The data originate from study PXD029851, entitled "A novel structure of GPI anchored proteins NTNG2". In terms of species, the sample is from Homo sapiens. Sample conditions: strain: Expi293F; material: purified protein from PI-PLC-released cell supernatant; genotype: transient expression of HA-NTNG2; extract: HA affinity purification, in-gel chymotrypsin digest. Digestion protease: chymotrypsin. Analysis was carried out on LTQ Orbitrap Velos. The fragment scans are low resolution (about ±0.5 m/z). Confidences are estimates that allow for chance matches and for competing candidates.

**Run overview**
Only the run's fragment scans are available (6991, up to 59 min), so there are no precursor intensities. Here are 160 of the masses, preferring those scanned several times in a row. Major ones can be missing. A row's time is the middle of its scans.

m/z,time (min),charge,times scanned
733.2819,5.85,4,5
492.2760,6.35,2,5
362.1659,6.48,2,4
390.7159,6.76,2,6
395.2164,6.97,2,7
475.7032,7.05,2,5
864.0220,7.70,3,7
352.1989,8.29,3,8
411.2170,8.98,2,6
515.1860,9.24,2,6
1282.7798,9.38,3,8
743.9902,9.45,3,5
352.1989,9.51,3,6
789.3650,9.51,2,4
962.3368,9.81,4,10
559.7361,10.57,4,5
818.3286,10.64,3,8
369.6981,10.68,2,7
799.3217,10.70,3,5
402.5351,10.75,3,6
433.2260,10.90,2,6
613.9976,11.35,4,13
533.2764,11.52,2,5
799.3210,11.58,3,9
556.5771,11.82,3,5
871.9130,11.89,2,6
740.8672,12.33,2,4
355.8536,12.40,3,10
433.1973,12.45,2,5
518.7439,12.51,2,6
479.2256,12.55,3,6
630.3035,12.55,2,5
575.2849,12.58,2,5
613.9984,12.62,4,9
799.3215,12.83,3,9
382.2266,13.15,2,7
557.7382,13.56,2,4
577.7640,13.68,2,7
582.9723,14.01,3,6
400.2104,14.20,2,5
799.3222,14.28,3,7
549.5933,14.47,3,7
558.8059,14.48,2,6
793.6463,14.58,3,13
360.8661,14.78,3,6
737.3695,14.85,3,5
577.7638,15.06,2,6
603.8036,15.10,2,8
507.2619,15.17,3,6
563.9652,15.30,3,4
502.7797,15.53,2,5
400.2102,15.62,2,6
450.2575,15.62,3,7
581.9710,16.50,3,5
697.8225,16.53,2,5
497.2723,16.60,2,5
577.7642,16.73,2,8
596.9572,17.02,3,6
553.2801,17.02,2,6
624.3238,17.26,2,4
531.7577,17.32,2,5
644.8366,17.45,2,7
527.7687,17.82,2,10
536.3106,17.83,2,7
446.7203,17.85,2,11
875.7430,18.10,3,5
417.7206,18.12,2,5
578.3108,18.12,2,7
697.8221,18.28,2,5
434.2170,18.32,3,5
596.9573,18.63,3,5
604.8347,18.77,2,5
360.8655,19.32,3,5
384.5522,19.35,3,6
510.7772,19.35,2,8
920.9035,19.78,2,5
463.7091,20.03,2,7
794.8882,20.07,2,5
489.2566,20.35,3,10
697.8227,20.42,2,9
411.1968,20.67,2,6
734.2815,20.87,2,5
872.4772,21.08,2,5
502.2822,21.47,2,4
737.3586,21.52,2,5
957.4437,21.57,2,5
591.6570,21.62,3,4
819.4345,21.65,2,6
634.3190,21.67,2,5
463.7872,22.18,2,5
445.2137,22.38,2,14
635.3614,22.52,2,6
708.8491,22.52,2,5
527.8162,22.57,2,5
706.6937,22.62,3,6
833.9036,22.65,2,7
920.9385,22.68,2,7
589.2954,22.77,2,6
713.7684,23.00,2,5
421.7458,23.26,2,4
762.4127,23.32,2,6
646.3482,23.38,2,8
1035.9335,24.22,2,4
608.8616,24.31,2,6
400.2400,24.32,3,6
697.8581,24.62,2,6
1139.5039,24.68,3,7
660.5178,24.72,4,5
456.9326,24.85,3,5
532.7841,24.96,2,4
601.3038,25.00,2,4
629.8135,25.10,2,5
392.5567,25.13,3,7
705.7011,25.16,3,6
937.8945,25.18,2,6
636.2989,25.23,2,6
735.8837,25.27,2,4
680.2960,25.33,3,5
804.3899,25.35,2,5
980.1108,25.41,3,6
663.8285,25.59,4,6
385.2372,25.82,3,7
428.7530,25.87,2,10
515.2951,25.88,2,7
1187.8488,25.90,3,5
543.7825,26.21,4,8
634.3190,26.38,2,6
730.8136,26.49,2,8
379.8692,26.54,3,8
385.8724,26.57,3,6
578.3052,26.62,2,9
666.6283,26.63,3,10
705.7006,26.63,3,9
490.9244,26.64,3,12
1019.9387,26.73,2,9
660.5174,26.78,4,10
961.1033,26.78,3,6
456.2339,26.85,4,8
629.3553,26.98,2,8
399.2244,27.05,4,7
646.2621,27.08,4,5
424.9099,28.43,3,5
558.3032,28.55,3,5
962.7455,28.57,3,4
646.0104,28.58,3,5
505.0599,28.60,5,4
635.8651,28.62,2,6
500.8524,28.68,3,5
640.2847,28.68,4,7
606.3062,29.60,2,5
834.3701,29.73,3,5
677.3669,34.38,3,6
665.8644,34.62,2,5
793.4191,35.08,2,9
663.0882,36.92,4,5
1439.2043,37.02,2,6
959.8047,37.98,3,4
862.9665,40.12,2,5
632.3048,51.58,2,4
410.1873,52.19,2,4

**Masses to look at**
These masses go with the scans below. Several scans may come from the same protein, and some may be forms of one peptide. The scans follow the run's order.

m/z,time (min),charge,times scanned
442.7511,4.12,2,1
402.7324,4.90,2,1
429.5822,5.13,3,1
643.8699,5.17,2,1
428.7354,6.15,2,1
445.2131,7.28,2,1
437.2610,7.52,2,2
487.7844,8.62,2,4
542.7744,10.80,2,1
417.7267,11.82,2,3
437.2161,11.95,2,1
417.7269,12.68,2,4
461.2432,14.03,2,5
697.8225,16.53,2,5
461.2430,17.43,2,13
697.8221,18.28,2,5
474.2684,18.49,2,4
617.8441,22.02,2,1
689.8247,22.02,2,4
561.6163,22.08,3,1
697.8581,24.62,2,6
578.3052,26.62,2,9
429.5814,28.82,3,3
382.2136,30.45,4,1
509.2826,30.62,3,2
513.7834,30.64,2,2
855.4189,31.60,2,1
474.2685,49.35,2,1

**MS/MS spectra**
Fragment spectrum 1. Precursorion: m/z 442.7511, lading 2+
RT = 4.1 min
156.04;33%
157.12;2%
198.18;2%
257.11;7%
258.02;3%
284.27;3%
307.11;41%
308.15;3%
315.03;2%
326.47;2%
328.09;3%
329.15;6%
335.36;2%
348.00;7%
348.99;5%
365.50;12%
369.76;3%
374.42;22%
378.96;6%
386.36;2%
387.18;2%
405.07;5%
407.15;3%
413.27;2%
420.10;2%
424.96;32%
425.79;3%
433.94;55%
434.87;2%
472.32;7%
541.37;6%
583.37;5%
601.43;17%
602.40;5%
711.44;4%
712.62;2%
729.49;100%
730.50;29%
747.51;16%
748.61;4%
Sequences that fit: {"AGSKKEKH": 0.99}
Protein: Netrin-G2 (NTNG2, Q96CW9)
Peaks accounted for:
mz,ion
156.04,y1
198.18,b3-H2O
284.27,y2
335.36,y5++
365.50,b7++
413.27,y3
433.94,p-H2O++
472.32,b5
541.37,y4
583.37,b6-H2O
601.43,b6
602.40,b6 isotope
711.44,b7-H2O
712.62,b7-H2O isotope
729.49,b7
730.50,b7 isotope

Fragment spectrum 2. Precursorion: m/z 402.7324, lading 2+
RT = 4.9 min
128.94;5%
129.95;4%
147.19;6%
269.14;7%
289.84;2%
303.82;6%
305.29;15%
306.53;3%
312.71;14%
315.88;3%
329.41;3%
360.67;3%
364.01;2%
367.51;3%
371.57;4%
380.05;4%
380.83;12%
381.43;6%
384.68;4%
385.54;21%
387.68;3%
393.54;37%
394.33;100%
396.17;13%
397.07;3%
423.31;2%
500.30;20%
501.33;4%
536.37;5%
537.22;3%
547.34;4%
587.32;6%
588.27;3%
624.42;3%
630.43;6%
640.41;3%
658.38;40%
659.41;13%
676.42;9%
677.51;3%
Sequences that fit: {"TRLESAK": 0.98}
Protein: Netrin-G2 (NTNG2, Q96CW9)
Peaks accounted for:
mz,ion
147.19,y1
305.29,y3
393.54,p-H2O++
500.30,b4
501.33,b4 isotope
547.34,y5
587.32,b5
588.27,b5 isotope
630.43,a6
640.41,b6-H2O
658.38,b6
659.41,b6 isotope

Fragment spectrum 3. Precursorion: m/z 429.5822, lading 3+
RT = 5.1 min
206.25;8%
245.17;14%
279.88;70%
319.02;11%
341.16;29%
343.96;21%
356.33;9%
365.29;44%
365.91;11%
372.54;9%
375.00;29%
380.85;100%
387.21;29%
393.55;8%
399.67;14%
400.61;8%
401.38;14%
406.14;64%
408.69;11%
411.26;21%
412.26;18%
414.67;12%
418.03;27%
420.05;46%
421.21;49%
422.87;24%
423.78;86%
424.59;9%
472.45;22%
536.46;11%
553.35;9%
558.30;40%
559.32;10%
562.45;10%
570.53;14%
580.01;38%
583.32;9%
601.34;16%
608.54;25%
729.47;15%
Against scan 1, this peptide measures about 402.24 Da heavier. Shared peaks include scan 1's b6, b7 and b7++. Moved by the same mass, divided by the ion's charge: scan 1's y1 to 558.30 (y4 here), y5++ to 536.46 (y8++ here).
Sequences that fit: {"AGSKKEKHVRF": 0.99}
Protein: Netrin-G2 (NTNG2, Q96CW9)
Peaks accounted for:
mz,ion
279.88,y4++
343.96,y5++
356.33,b7-H2O++
365.29,b7++
387.21,y9+++
406.14,y10+++
408.69,y6++
421.21,y3
423.78,p-H2O+++
472.45,y7++
536.46,y8++
558.30,y4
559.32,y4 isotope
580.01,y9++
583.32,b6-H2O
601.34,b6
608.54,y10++
729.47,b7

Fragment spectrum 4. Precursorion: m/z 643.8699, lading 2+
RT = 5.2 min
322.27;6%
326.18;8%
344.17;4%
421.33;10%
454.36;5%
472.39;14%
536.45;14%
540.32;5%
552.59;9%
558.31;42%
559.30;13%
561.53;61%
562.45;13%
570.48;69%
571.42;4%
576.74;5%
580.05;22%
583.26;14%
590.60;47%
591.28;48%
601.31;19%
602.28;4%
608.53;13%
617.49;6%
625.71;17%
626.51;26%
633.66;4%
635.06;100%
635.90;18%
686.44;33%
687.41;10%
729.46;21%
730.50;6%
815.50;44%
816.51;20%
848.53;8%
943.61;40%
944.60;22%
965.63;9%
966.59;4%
Same neutral mass as scan 3, in a different charge state and at about the same time. Recurring here: that scan's b6, b7, y3, y4, y8++, y9++ and y10++.
Sequences that fit: {"AGSKKEKHVRF": 0.99}
Protein: Netrin-G2 (NTNG2, Q96CW9)
Peaks accounted for:
mz,ion
322.27,y2
326.18,b4-H2O
344.17,b4
421.33,y3
454.36,b5-H2O
472.39,b5 or y7++
536.45,y8++
540.32,y4-H2O
558.31,y4
559.30,y4 isotope
561.53,b10++
580.05,y9++
583.26,b6-H2O
601.31,b6
602.28,b6 isotope
608.53,y10++
635.06,p-H2O++
686.44,y5
687.41,y5 isotope
729.46,b7
730.50,b7 isotope
815.50,y6
816.51,y6 isotope
848.53,b8-H2O
943.61,y7
944.60,y7 isotope
965.63,b9
966.59,b9 isotope

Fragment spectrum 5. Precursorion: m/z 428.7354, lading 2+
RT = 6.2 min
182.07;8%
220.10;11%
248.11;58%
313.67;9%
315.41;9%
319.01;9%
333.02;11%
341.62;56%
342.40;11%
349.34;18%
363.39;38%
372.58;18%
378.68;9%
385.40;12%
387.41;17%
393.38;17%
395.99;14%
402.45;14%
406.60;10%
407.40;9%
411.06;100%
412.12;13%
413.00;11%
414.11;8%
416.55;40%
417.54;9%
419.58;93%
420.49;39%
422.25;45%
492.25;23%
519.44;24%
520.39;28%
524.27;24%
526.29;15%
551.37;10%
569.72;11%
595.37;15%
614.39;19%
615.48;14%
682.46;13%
Sequences that fit: {"SSSAHRVL": 0.99}
Protein: Netrin-G2 (NTNG2, Q96CW9)
Peaks accounted for:
mz,ion
333.02,b4 or y6-H2O++
341.62,y6++
363.39,b7++
385.40,y7++
387.41,y3
419.58,p-H2O++
524.27,y4
595.37,y5
682.46,y6

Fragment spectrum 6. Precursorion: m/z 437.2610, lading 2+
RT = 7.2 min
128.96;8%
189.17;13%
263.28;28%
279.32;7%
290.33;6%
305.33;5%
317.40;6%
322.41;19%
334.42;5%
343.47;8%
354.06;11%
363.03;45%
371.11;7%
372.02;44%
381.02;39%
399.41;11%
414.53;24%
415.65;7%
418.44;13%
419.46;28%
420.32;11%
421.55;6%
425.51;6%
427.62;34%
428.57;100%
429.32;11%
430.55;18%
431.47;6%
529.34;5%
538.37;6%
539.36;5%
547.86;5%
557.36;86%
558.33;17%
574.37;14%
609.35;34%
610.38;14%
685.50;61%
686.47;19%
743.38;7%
Sequences that fit: {"RLESAKGL": 0.95}
Protein: Netrin-G2 (NTNG2, Q96CW9)
Peaks accounted for:
mz,ion
189.17,y2
317.40,y3
343.47,b6++
372.02,b7++
399.41,b3
428.57,p-H2O++
529.34,a5
557.36,b5
558.33,b5 isotope
685.50,b6
686.47,b6 isotope

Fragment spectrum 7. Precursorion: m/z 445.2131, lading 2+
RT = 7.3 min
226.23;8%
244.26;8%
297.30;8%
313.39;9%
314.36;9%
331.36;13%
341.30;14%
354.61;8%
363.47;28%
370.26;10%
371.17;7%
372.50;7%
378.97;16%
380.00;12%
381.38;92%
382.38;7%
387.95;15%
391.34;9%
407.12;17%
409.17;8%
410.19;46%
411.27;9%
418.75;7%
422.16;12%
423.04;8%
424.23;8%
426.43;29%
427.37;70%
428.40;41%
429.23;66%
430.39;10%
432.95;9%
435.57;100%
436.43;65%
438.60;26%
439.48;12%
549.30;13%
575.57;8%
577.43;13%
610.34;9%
Sequences that fit: {"AGPDLRNM(ox)": 0.99}
Protein: Netrin-G2 (NTNG2, Q96CW9)
Peaks accounted for:
mz,ion
226.23,b3
341.30,b4
372.50,y6-H2O++
381.38,y6++
410.19,y7++
549.30,y4
610.34,b6

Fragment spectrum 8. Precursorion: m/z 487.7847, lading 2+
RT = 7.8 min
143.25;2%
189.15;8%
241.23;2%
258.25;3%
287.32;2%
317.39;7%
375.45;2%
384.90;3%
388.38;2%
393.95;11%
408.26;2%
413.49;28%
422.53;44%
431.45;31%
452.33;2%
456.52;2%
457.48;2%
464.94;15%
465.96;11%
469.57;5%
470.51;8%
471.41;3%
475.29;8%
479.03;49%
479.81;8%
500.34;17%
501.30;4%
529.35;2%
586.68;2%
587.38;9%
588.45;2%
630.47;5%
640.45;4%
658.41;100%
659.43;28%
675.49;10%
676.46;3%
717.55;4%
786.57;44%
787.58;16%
Relative to scan 6, the neutral mass is about 101.05 Da heavier. Shared peaks include that scan's y2 and y3. Shifted by that mass, divided by the ion's charge: scan 6's b3 to 500.34 (b4 here), b5 to 658.41 (b6 here), b6 to 786.57 (b7 here), b6++ to 393.95 (b7++ here), b7++ to 422.53 (b8++ here).
Sequences that fit: {"TRLESAKGL": 0.99}
Protein: Netrin-G2 (NTNG2, Q96CW9)
Peaks accounted for:
mz,ion
189.15,y2
241.23,b2-NH3
258.25,b2
317.39,y3
393.95,b7++
413.49,b8-H2O++
422.53,b8++
457.48,y5-H2O
475.29,y5
479.03,p-H2O++
500.34,b4
501.30,b4 isotope
587.38,b5
588.45,b5 isotope
630.47,a6
640.45,b6-H2O
658.41,b6
659.43,b6 isotope
717.55,y7
786.57,b7
787.58,b7 isotope

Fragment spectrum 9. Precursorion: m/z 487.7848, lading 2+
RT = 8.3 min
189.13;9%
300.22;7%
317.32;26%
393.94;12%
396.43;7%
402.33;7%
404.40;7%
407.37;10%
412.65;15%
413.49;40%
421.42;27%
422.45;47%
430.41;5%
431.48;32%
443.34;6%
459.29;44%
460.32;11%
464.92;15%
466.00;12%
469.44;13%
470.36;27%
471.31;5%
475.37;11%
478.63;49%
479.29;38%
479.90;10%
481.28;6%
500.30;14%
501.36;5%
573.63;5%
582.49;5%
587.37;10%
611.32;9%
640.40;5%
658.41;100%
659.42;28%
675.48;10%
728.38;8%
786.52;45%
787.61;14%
Same precursor as scan 8. The peaks in common include that scan's b5, b6, b7, b7++, b8++, y2, y3 and y5.
Sequences that fit: {"TRLESAKGL": 0.99}
Protein: Netrin-G2 (NTNG2, Q96CW9)
Peaks accounted for:
mz,ion
189.13,y2
300.22,y3-NH3
317.32,y3
393.94,b7++
422.45,b8++
475.37,y5
478.63,p-H2O++
500.30,b4
501.36,b4 isotope
587.37,b5
640.40,b6-H2O
658.41,b6
659.42,b6 isotope
786.52,b7
787.61,b7 isotope

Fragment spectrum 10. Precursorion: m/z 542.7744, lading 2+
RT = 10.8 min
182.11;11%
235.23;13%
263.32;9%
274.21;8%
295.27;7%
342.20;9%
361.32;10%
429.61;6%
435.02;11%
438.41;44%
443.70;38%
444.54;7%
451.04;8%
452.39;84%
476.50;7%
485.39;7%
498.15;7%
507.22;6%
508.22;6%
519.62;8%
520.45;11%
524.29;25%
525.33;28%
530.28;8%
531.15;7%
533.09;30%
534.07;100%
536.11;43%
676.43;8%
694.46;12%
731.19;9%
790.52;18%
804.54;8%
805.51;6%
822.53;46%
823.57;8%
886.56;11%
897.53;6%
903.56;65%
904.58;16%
Sequences that fit: {"YVQRENLY": 0.99}
Protein: Netrin-G2 (NTNG2, Q96CW9)
Peaks accounted for:
mz,ion
182.11,y1
235.23,a2
263.32,b2
274.21,b4++
295.27,y2
452.39,b7++ or y7-H2O++
530.28,b4-NH3
534.07,p-H2O++
676.43,b5
694.46,y5
790.52,b6
804.54,y6-H2O
822.53,y6
823.57,y6 isotope
886.56,b7-NH3
903.56,b7

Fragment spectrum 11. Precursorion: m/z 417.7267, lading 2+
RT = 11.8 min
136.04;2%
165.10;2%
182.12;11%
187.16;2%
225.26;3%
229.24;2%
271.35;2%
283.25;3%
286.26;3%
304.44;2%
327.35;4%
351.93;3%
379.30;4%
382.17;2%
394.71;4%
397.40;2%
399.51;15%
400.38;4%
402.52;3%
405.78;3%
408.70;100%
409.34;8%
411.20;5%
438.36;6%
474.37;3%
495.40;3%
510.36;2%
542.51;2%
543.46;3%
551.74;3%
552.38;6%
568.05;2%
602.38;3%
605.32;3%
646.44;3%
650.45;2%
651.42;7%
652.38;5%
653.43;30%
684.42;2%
Sequences that fit: {"RPALGGTY": 0.99}
Protein: Netrin-G2 (NTNG2, Q96CW9)
Peaks accounted for:
mz,ion
136.04,Imm-Y
182.12,y1
283.25,y2
379.30,y4-H2O
408.70,p-H2O++
438.36,b4
495.40,b5
510.36,y5
552.38,b6
653.43,b7

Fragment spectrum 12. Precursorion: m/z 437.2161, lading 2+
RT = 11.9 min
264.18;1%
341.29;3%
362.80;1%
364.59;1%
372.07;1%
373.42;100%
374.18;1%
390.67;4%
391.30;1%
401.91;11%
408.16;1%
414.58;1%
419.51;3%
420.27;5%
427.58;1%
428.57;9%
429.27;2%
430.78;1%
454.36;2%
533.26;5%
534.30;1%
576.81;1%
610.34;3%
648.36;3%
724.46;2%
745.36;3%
Relative to scan 7, this peptide measures about 15.99 Da lighter. Shared peaks include that scan's b4 and b6. Moved by the same mass, divided by the ion's charge: that scan's y4 to 533.26, y6++ to 373.42, y7++ to 401.91.
Sequences that fit: {"AGPDLRNM": 0.99}
Protein: Netrin-G2 (NTNG2, Q96CW9)
Peaks accounted for:
mz,ion
264.18,y2
341.29,b4
373.42,y6++
401.91,y7++
420.27,y3
428.57,p-H2O++
454.36,b5
533.26,y4
534.30,y4 isotope
610.34,b6
648.36,y5
724.46,b7
745.36,y6

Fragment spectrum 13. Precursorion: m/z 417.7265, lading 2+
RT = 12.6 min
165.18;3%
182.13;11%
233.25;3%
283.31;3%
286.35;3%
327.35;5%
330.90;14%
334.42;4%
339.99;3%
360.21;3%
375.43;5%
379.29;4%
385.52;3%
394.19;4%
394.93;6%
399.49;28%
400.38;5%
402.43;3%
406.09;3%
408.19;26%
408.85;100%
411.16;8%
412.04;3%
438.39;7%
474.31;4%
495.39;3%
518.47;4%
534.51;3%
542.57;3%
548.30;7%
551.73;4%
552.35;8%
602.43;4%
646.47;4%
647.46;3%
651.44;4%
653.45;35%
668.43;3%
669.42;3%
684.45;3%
Same precursor as scan 11. Shared peaks include scan 11's b4, b5, b6, b7, y1 and y2.
Sequences that fit: {"RPALGGTY": 0.99}
Protein: Netrin-G2 (NTNG2, Q96CW9)
Peaks accounted for:
mz,ion
182.13,y1
283.31,y2
379.29,y4-H2O
408.85,p-H2O++
438.39,b4
495.39,b5
534.51,b6-H2O
552.35,b6
653.45,b7

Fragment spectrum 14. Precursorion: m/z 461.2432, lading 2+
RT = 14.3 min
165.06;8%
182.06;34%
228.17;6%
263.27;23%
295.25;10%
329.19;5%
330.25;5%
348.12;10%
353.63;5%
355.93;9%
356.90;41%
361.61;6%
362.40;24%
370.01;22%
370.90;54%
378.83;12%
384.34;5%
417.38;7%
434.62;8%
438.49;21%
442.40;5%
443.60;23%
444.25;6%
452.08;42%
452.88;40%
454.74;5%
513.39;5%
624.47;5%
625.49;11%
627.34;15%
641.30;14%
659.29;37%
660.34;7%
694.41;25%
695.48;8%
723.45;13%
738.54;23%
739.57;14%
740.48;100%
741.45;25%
Against scan 10, the neutral mass is about 163.06 Da lighter. The peaks in common include that scan's y1, y2 and y5. Moved by the same mass: that scan's b5 to 513.39 (b4 here), b6 to 627.34 (b5 here), b7 to 740.48 (b6 here).
Sequences that fit: {"VQRENLY": 0.99}
Protein: Netrin-G2 (NTNG2, Q96CW9)
Peaks accounted for:
mz,ion
165.06,y1-NH3
182.06,y1
228.17,b2
295.25,y2
370.90,b6++
384.34,b3
452.08,p-H2O++
513.39,b4
627.34,b5
694.41,y5
695.48,y5 isotope
723.45,b6-NH3
740.48,b6
741.45,b6 isotope

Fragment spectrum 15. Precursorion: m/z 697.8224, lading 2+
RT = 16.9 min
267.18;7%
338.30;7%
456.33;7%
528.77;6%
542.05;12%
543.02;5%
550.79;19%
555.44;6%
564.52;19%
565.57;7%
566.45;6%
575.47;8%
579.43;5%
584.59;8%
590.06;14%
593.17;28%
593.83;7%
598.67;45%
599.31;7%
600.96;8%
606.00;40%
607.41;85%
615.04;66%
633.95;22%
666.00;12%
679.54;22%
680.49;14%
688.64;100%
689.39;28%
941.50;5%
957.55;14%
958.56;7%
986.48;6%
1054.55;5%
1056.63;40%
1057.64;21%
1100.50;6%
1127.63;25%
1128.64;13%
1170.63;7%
Compared with scan 12, the neutral mass is about 521.21 Da heavier. Moved by the same mass, divided by the ion's charge: scan 12's y3 to 941.50 (y7 here), y4 to 1054.55 (y8 here), y6++ to 633.95 (y10++ here).
Sequences that fit: {"AGPDLRNM(ox)DNLY": 0.99}
Protein: Netrin-G2 (NTNG2, Q96CW9)
Peaks accounted for:
mz,ion
550.79,b10++
593.17,b6-NH3
607.41,b11++
633.95,y10++
688.64,p-H2O++
941.50,y7
986.48,b9
1054.55,y8
1100.50,b10

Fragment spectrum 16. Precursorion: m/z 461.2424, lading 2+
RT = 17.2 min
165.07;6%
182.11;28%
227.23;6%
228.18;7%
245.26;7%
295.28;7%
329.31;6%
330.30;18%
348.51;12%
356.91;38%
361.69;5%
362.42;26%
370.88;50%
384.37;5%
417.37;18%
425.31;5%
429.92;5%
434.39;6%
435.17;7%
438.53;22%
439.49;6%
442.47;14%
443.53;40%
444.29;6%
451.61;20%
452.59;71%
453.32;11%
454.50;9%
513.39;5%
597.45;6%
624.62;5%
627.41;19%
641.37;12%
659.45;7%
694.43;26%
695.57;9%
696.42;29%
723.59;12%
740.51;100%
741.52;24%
Same precursor as scan 14, but 3 min later. Recurring here: that scan's b3, b4, b5, b6, b6++, y1, y2 and y5.
Sequences that fit: {"VQRENLY": 0.99}
Protein: Netrin-G2 (NTNG2, Q96CW9)
Peaks accounted for:
mz,ion
182.11,y1
228.18,b2
295.28,y2
370.88,b6++
384.37,b3
452.59,p-H2O++
513.39,b4
627.41,b5
694.43,y5
695.57,y5 isotope
740.51,b6
741.52,b6 isotope

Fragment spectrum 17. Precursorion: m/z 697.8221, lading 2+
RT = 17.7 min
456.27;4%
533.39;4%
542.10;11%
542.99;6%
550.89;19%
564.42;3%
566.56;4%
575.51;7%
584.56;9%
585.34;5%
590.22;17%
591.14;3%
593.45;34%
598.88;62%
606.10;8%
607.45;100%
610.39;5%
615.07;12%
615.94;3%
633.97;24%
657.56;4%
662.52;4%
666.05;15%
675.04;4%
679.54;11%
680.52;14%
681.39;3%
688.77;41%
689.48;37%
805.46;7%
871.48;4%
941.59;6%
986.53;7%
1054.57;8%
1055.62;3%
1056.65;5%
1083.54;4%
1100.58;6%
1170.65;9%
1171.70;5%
The same precursor as scan 15. Shared peaks include scan 15's b9, b10, b10++, b11++, y7, y8 and y10++.
Sequences that fit: {"AGPDLRNM(ox)DNLY": 0.99}
Protein: Netrin-G2 (NTNG2, Q96CW9)
Peaks accounted for:
mz,ion
550.89,b10++
593.45,b6-NH3
607.45,b11++
610.39,b6
633.97,y10++
662.52,y11++
688.77,p-H2O++
871.48,b8
941.59,y7
986.53,b9
1054.57,y8
1055.62,y8 isotope
1083.54,b10-NH3
1100.58,b10

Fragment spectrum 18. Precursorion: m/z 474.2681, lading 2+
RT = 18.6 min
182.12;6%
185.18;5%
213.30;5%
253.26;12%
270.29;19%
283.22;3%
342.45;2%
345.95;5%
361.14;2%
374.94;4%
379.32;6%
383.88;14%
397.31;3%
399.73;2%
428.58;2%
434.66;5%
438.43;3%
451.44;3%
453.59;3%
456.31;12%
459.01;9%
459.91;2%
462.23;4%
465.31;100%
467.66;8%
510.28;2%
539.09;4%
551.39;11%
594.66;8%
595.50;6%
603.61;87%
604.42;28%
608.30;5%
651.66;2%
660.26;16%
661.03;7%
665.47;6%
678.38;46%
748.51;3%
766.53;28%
Compared with scan 11, the neutral mass is about 113.08 Da heavier. Recurring here: scan 11's y1, y2 and y5. Moved by the same mass: that scan's b4 to 551.39 (b5 here), b5 to 608.30 (b6 here), b6 to 665.47 (b7 here), b7 to 766.53 (b8 here).
Sequences that fit: {"LRPALGGTY": 0.99}
Protein: Netrin-G2 (NTNG2, Q96CW9)
Peaks accounted for:
mz,ion
182.12,y1
253.26,b2-NH3
270.29,b2
283.22,y2
383.88,b8++
397.31,y4
438.43,b4
465.31,p-H2O++
510.28,y5
551.39,b5
608.30,b6
665.47,b7
678.38,y7
748.51,b8-H2O
766.53,b8

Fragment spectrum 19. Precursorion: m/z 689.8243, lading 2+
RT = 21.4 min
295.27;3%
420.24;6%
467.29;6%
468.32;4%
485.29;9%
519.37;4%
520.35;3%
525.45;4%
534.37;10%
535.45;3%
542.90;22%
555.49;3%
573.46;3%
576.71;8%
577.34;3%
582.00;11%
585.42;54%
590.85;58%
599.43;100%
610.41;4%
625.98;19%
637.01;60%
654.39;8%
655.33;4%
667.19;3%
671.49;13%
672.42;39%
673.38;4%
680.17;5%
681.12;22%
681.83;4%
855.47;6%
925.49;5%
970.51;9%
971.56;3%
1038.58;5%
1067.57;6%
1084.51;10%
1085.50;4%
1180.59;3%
Against scan 17, the neutral mass is about 16.00 Da lighter. Shared peaks include scan 17's b6. Moved by the same mass, divided by the ion's charge: scan 17's b8 to 855.47, b9 to 970.51, b10 to 1084.51, b10++ to 542.90, b11++ to 599.43.
Sequences that fit: {"AGPDLRNMDNLY": 0.99}
Protein: Netrin-G2 (NTNG2, Q96CW9)
Peaks accounted for:
mz,ion
295.27,y2
542.90,b10++
577.34,y9++
599.43,b11++
610.41,b6
625.98,y10++
654.39,y11++
655.33,y5
681.12,p-H2O++
855.47,b8
925.49,y7
970.51,b9
971.56,b9 isotope
1038.58,y8
1067.57,b10-NH3
1084.51,b10
1085.50,b10 isotope
1180.59,b11-NH3

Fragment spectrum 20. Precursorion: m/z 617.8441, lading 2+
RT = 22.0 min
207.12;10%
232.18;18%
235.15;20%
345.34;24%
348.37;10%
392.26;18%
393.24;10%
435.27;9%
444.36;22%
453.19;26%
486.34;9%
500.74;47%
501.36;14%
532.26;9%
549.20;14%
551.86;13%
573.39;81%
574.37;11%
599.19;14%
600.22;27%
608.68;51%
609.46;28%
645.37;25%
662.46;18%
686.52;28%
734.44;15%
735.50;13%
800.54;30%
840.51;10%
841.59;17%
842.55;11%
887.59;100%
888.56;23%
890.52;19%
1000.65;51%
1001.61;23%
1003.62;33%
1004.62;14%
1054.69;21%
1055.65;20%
Sequences that fit: {"YAISNIEVIGR": 0.99}
Protein: Netrin-G2 (NTNG2, Q96CW9)
Peaks accounted for:
mz,ion
207.12,a2
232.18,y2
235.15,b2
345.34,y3
348.37,b3
435.27,b4
444.36,y4
500.74,y9++
532.26,b5-NH3
549.20,b5
573.39,y5
574.37,y5 isotope
608.68,p-H2O++
645.37,b6-NH3
662.46,b6
686.52,y6
800.54,y7
887.59,y8
888.56,y8 isotope
890.52,b8
1000.65,y9
1001.61,y9 isotope
1003.62,b9
1004.62,b9 isotope
1054.69,y10-NH3

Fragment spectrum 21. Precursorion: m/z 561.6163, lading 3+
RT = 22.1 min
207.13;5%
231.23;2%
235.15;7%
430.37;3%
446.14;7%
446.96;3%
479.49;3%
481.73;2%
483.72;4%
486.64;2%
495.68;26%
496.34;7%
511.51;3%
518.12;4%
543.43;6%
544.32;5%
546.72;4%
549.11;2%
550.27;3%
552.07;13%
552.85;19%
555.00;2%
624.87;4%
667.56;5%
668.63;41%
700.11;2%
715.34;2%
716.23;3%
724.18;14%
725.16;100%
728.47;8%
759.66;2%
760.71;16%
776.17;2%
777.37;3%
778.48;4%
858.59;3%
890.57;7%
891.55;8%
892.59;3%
Compared with scan 20, the neutral mass is about 448.15 Da heavier. Shared peaks include that scan's b2 and b8. Shifted by that mass, divided by the ion's charge: that scan's y9++ to 725.16 (y12++ here).
Sequences that fit: {"YAISNIEVIGRC(cam)KC(cam)": 0.99}
Protein: Netrin-G2 (NTNG2, Q96CW9)
Peaks accounted for:
mz,ion
207.13,a2
235.15,b2
511.51,y8++
624.87,y10++
668.63,y11++
725.16,y12++
760.71,y13++
890.57,b8

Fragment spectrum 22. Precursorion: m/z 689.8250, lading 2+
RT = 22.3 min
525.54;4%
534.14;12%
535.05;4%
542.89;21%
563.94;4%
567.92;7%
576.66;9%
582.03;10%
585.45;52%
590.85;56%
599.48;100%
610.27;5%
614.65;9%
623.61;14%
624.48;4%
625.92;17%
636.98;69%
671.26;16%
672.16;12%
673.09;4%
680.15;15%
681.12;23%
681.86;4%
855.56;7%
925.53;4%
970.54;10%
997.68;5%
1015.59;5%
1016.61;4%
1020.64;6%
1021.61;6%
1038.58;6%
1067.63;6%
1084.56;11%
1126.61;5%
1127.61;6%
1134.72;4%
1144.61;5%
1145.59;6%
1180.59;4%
The same precursor as scan 19. Recurring here: scan 19's b8, b9, b10, b10++, b11++, y7, y8 and y10++.
Sequences that fit: {"AGPDLRNMDNLY": 0.99}
Protein: Netrin-G2 (NTNG2, Q96CW9)
Peaks accounted for:
mz,ion
542.89,b10++
599.48,b11++
610.27,b6
625.92,y10++
681.12,p-H2O++
855.56,b8
925.53,y7
970.54,b9
1020.64,y8-H2O
1021.61,y8-NH3
1038.58,y8
1067.63,b10-NH3
1084.56,b10
1180.59,b11-NH3

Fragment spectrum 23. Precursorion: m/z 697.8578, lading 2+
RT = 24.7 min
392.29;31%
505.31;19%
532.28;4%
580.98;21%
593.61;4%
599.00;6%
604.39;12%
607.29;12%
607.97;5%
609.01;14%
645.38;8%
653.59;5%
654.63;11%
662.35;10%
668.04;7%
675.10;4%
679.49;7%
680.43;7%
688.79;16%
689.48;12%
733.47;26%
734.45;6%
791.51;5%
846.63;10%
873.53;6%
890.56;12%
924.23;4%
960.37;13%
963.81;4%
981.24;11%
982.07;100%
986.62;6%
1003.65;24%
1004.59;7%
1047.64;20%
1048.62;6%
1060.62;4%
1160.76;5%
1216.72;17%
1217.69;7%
Against scan 20, the neutral mass is about 160.03 Da heavier. The peaks in common include that scan's b6, b8 and b9. Shifted by that mass: scan 20's y2 to 392.29 (y3 here), y3 to 505.31 (y4 here), y4 to 604.39 (y5 here), y5 to 733.47 (y6 here), y6 to 846.63 (y7 here).
Sequences that fit: {"YAISNIEVIGRC(cam)": 0.99}
Protein: Netrin-G2 (NTNG2, Q96CW9)
Peaks accounted for:
mz,ion
392.29,y3
505.31,y4
532.28,b5-NH3
580.98,y10++
604.39,y5
609.01,b11++
645.38,b6-NH3
662.35,b6
688.79,p-H2O++
733.47,y6
734.45,y6 isotope
791.51,b7
846.63,y7
873.53,b8-NH3
890.56,b8
986.62,b9-NH3
1003.65,b9
1004.59,b9 isotope
1047.64,y9
1048.62,y9 isotope
1060.62,b10
1160.76,y10
1216.72,b11
1217.69,b11 isotope

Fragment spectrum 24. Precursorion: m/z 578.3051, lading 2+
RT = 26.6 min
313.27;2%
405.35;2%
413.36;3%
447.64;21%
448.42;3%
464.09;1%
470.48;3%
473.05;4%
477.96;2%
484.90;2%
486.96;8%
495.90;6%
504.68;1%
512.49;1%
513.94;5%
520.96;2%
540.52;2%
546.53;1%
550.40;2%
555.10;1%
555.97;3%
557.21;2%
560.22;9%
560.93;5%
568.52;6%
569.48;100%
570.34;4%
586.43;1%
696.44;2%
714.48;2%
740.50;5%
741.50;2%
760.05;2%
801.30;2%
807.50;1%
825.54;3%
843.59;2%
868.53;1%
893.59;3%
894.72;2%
Sequences that fit: {"ESAKGLKEFF": 0.99}
Protein: Netrin-G2 (NTNG2, Q96CW9)
Peaks accounted for:
mz,ion
313.27,y2
470.48,y8++
486.96,b9-H2O++
513.94,y9++
568.52,b6-H2O
569.48,p-H2O++
570.34,y4
586.43,b6
714.48,b7
740.50,y6
741.50,y6 isotope
825.54,b8-H2O
843.59,b8

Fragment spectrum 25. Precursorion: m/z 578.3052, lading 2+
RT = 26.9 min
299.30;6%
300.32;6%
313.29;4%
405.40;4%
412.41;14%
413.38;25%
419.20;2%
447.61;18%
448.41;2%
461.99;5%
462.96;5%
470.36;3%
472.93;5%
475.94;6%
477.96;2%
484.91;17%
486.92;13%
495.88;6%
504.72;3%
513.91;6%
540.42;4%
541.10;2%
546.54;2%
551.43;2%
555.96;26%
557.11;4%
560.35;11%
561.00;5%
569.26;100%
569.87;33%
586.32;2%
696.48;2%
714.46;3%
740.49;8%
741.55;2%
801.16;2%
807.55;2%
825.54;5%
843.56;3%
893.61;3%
The same precursor as scan 24 and at about the same time. The peaks in common include scan 24's b6, b7, b8, y2, y6, y8++ and y9++.
Sequences that fit: {"ESAKGLKEFF": 0.99}
Protein: Netrin-G2 (NTNG2, Q96CW9)
Peaks accounted for:
mz,ion
313.29,y2
413.38,b8-H2O++
470.36,y8++
486.92,b9-H2O++
513.91,y9++
569.26,p-H2O++
586.32,b6
696.48,b7-H2O
714.46,b7
740.49,y6
741.55,y6 isotope
825.54,b8-H2O
843.56,b8

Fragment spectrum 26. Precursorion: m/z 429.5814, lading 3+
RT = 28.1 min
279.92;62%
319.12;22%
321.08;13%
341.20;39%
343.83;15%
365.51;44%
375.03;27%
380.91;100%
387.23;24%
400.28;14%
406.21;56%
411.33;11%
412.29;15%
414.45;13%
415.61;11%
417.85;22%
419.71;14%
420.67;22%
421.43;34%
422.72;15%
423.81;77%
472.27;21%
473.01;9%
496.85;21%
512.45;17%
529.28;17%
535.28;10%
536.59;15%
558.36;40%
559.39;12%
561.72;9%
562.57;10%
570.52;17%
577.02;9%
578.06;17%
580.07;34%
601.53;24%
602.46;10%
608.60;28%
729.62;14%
The same precursor as scan 3, but 23 min later. Shared peaks include scan 3's y3, y4, y4++, y5++, y8++, y9++, y10++ and y10+++.
Sequences that fit: {"AGSKKEKHVRF": 0.99}
Protein: Netrin-G2 (NTNG2, Q96CW9)
Peaks accounted for:
mz,ion
279.92,y4++
343.83,y5++
365.51,b7++
406.21,y10+++
421.43,y3
423.81,p-H2O+++
472.27,b5 or y7++
536.59,y8++
558.36,y4
559.39,y4 isotope
561.72,b10++
580.07,y9++
601.53,b6
602.46,b6 isotope
608.60,y10++
729.62,b7

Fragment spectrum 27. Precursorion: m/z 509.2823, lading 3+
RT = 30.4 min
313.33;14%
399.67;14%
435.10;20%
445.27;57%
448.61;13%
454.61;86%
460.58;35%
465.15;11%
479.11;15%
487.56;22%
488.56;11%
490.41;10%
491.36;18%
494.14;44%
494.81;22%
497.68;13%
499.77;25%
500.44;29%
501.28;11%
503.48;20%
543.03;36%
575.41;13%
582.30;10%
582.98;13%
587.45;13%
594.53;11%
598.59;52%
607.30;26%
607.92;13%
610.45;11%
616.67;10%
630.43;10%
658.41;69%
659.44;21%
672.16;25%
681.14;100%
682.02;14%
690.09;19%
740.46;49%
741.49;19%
Relative to scan 9, this peptide measures about 551.27 Da heavier. Recurring here: that scan's b4, b5 and b6. Shifted by that mass: scan 9's y2 to 740.46 (y6 here).
Sequences that fit: {"TRLESAKGLKEFF": 0.99}
Protein: Netrin-G2 (NTNG2, Q96CW9)
Peaks accounted for:
mz,ion
313.33,y2
435.10,y7++
454.61,b12+++
479.11,b9++
500.44,b4
501.28,b4 isotope
503.48,p-H2O+++
543.03,b10++
587.45,b5
598.59,b11-H2O++
658.41,b6
659.44,b6 isotope
681.14,b12++
740.46,y6
741.49,y6 isotope

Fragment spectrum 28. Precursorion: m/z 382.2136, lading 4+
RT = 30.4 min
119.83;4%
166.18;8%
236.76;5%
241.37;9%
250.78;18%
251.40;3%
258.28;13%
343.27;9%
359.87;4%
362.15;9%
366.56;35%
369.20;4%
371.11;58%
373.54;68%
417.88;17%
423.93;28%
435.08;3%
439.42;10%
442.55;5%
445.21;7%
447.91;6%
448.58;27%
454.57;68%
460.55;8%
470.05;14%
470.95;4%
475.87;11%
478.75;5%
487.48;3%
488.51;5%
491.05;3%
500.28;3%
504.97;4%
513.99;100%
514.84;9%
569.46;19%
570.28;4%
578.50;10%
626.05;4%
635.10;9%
The same neutral mass as scan 27, at another charge and at about the same time. Shared peaks include that scan's b4, b12+++ and y7++.
Sequences that fit: {"TRLESAKGLKEFF": 0.99}
Protein: Netrin-G2 (NTNG2, Q96CW9)
Peaks accounted for:
mz,ion
166.18,y1
250.78,b4++
258.28,b2
343.27,a3 or y9+++
371.11,y6++ or b3
423.93,y11+++
435.08,y7++
454.57,b12+++
475.87,y12+++
500.28,b4
513.99,y9++
569.46,b5-H2O or y10-H2O++
578.50,y10++
635.10,y11++

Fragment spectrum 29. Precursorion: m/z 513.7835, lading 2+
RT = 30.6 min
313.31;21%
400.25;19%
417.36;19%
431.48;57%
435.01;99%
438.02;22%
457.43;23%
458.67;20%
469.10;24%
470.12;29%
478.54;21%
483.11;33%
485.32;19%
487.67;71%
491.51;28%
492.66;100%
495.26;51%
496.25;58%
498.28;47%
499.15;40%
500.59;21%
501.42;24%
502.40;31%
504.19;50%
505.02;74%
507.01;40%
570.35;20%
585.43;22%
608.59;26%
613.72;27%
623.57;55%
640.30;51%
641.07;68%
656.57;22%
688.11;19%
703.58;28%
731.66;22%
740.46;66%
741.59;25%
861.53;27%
Compared with scan 24, the neutral mass is about 129.04 Da lighter. The peaks in common include scan 24's y2, y4 and y6. Moved by the same mass: scan 24's b6 to 457.43 (b5 here), b7 to 585.43 (b6 here).
Sequences that fit: {"SAKGLKEFF": 0.99}
Protein: Netrin-G2 (NTNG2, Q96CW9)
Peaks accounted for:
mz,ion
313.31,y2
431.48,b8++
435.01,y7++
457.43,b5
505.02,p-H2O++
570.35,y4
585.43,b6
740.46,y6
741.59,y6 isotope
861.53,b8

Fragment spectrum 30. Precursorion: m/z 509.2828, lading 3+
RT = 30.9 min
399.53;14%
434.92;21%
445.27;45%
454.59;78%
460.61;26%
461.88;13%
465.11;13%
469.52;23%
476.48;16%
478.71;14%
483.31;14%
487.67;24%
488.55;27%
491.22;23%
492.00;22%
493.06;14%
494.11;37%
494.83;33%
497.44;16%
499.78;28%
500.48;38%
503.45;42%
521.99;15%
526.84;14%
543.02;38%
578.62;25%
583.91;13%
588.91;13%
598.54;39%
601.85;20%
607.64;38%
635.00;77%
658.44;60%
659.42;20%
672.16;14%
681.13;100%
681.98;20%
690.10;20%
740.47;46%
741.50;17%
The same neutral mass as scan 28, in a different charge state and at about the same time. The peaks in common include that scan's b4, b12+++, y7++, y10++ and y11++.
Sequences that fit: {"TRLESAKGLKEFF": 0.99}
Protein: Netrin-G2 (NTNG2, Q96CW9)
Peaks accounted for:
mz,ion
434.92,y7++
454.59,b12+++
483.31,b4-NH3
500.48,b4
503.45,p-H2O+++
543.02,b10++
578.62,y10++
607.64,b11++
635.00,y11++
658.44,b6
659.42,b6 isotope
681.13,b12++
740.47,y6
741.50,y6 isotope

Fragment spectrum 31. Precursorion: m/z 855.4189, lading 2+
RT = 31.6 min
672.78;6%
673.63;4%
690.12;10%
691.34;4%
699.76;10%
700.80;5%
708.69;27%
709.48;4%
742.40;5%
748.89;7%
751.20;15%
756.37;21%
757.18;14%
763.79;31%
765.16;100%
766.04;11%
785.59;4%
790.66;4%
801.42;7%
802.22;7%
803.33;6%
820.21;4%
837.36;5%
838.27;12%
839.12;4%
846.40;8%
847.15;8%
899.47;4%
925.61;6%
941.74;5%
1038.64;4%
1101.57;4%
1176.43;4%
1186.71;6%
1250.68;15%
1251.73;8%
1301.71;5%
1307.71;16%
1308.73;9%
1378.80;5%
Against scan 22, the neutral mass is about 331.19 Da heavier. The peaks in common include that scan's y7. Moved by the same mass, divided by the ion's charge: scan 22's b6 to 941.74 (b9 here), b8 to 1186.71 (b11 here), b9 to 1301.71 (b12 here), b10++ to 708.69 (b13++ here), b11++ to 765.16 (b14++ here).
Sequences that fit: {"AIFAGPDLRNMDNLY": 0.99}
Protein: Netrin-G2 (NTNG2, Q96CW9)
Peaks accounted for:
mz,ion
690.12,y12++
708.69,b13++
763.79,y13++
765.16,b14++
785.59,b8
820.21,y14++
846.40,p-H2O++
925.61,y7
941.74,b9
1186.71,b11
1250.68,y10
1251.73,y10 isotope
1301.71,b12
1307.71,y11
1308.73,y11 isotope
1378.80,y12

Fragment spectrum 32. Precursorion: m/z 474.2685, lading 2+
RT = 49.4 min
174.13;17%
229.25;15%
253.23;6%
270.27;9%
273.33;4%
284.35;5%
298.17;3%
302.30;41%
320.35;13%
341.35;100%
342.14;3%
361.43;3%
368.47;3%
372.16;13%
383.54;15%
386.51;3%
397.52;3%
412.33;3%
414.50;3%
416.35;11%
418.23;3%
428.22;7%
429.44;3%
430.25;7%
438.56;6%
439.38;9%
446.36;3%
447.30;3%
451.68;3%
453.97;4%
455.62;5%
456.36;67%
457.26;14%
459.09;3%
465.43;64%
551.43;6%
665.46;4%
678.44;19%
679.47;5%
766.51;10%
Same precursor as scan 18, but 31 min later. Shared peaks include scan 18's b2, b5, b7, b8 and y7.
Sequences that fit: {"LRPALGGTY": 0.99}
Protein: Netrin-G2 (NTNG2, Q96CW9)
Peaks accounted for:
mz,ion
253.23,b2-NH3
270.27,b2
465.43,p-H2O++
551.43,b5
665.46,b7
678.44,y7
679.47,y7 isotope
766.51,b8

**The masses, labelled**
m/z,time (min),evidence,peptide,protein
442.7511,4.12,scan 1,AGSKKEKH,NTNG2
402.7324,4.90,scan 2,TRLESAK,NTNG2
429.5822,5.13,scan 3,AGSKKEKHVRF,NTNG2
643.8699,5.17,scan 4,AGSKKEKHVRF,NTNG2
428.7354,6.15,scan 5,SSSAHRVL,NTNG2
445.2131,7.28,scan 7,AGPDLRNM(ox),NTNG2
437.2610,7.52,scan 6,RLESAKGL,NTNG2
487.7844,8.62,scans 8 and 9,TRLESAKGL,NTNG2
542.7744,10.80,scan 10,YVQRENLY,NTNG2
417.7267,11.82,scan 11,RPALGGTY,NTNG2
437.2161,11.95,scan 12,AGPDLRNM,NTNG2
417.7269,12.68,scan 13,RPALGGTY,NTNG2
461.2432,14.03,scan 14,VQRENLY,NTNG2
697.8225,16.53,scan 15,AGPDLRNM(ox)DNLY,NTNG2
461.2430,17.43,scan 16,VQRENLY,NTNG2
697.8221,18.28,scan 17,AGPDLRNM(ox)DNLY,NTNG2
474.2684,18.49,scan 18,LRPALGGTY,NTNG2
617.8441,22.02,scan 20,YAISNIEVIGR,NTNG2
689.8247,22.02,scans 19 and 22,AGPDLRNMDNLY,NTNG2
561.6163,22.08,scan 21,YAISNIEVIGRC(cam)KC(cam),NTNG2
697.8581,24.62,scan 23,YAISNIEVIGRC(cam),NTNG2
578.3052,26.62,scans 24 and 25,ESAKGLKEFF,NTNG2
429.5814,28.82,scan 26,AGSKKEKHVRF,NTNG2
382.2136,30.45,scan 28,TRLESAKGLKEFF,NTNG2
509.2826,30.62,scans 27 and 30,TRLESAKGLKEFF,NTNG2
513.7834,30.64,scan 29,SAKGLKEFF,NTNG2
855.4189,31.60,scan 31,AIFAGPDLRNMDNLY,NTNG2
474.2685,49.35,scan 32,LRPALGGTY,NTNG2

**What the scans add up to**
- Scans 1, 2, 3, 4, 5, 6, 7, 8, 9, 10, 11, 12, 13, 14, 15, 16, 17, 18, 19, 20, 21, 22, 23, 24, 25, 26, 27, 28, 29, 30, 31 and 32: 19 peptides of Netrin-G2 (NTNG2, Q96CW9). These scans cover residues 187-194, 203-213, 220-247, 257-272 and 276-289 of its 530 residues.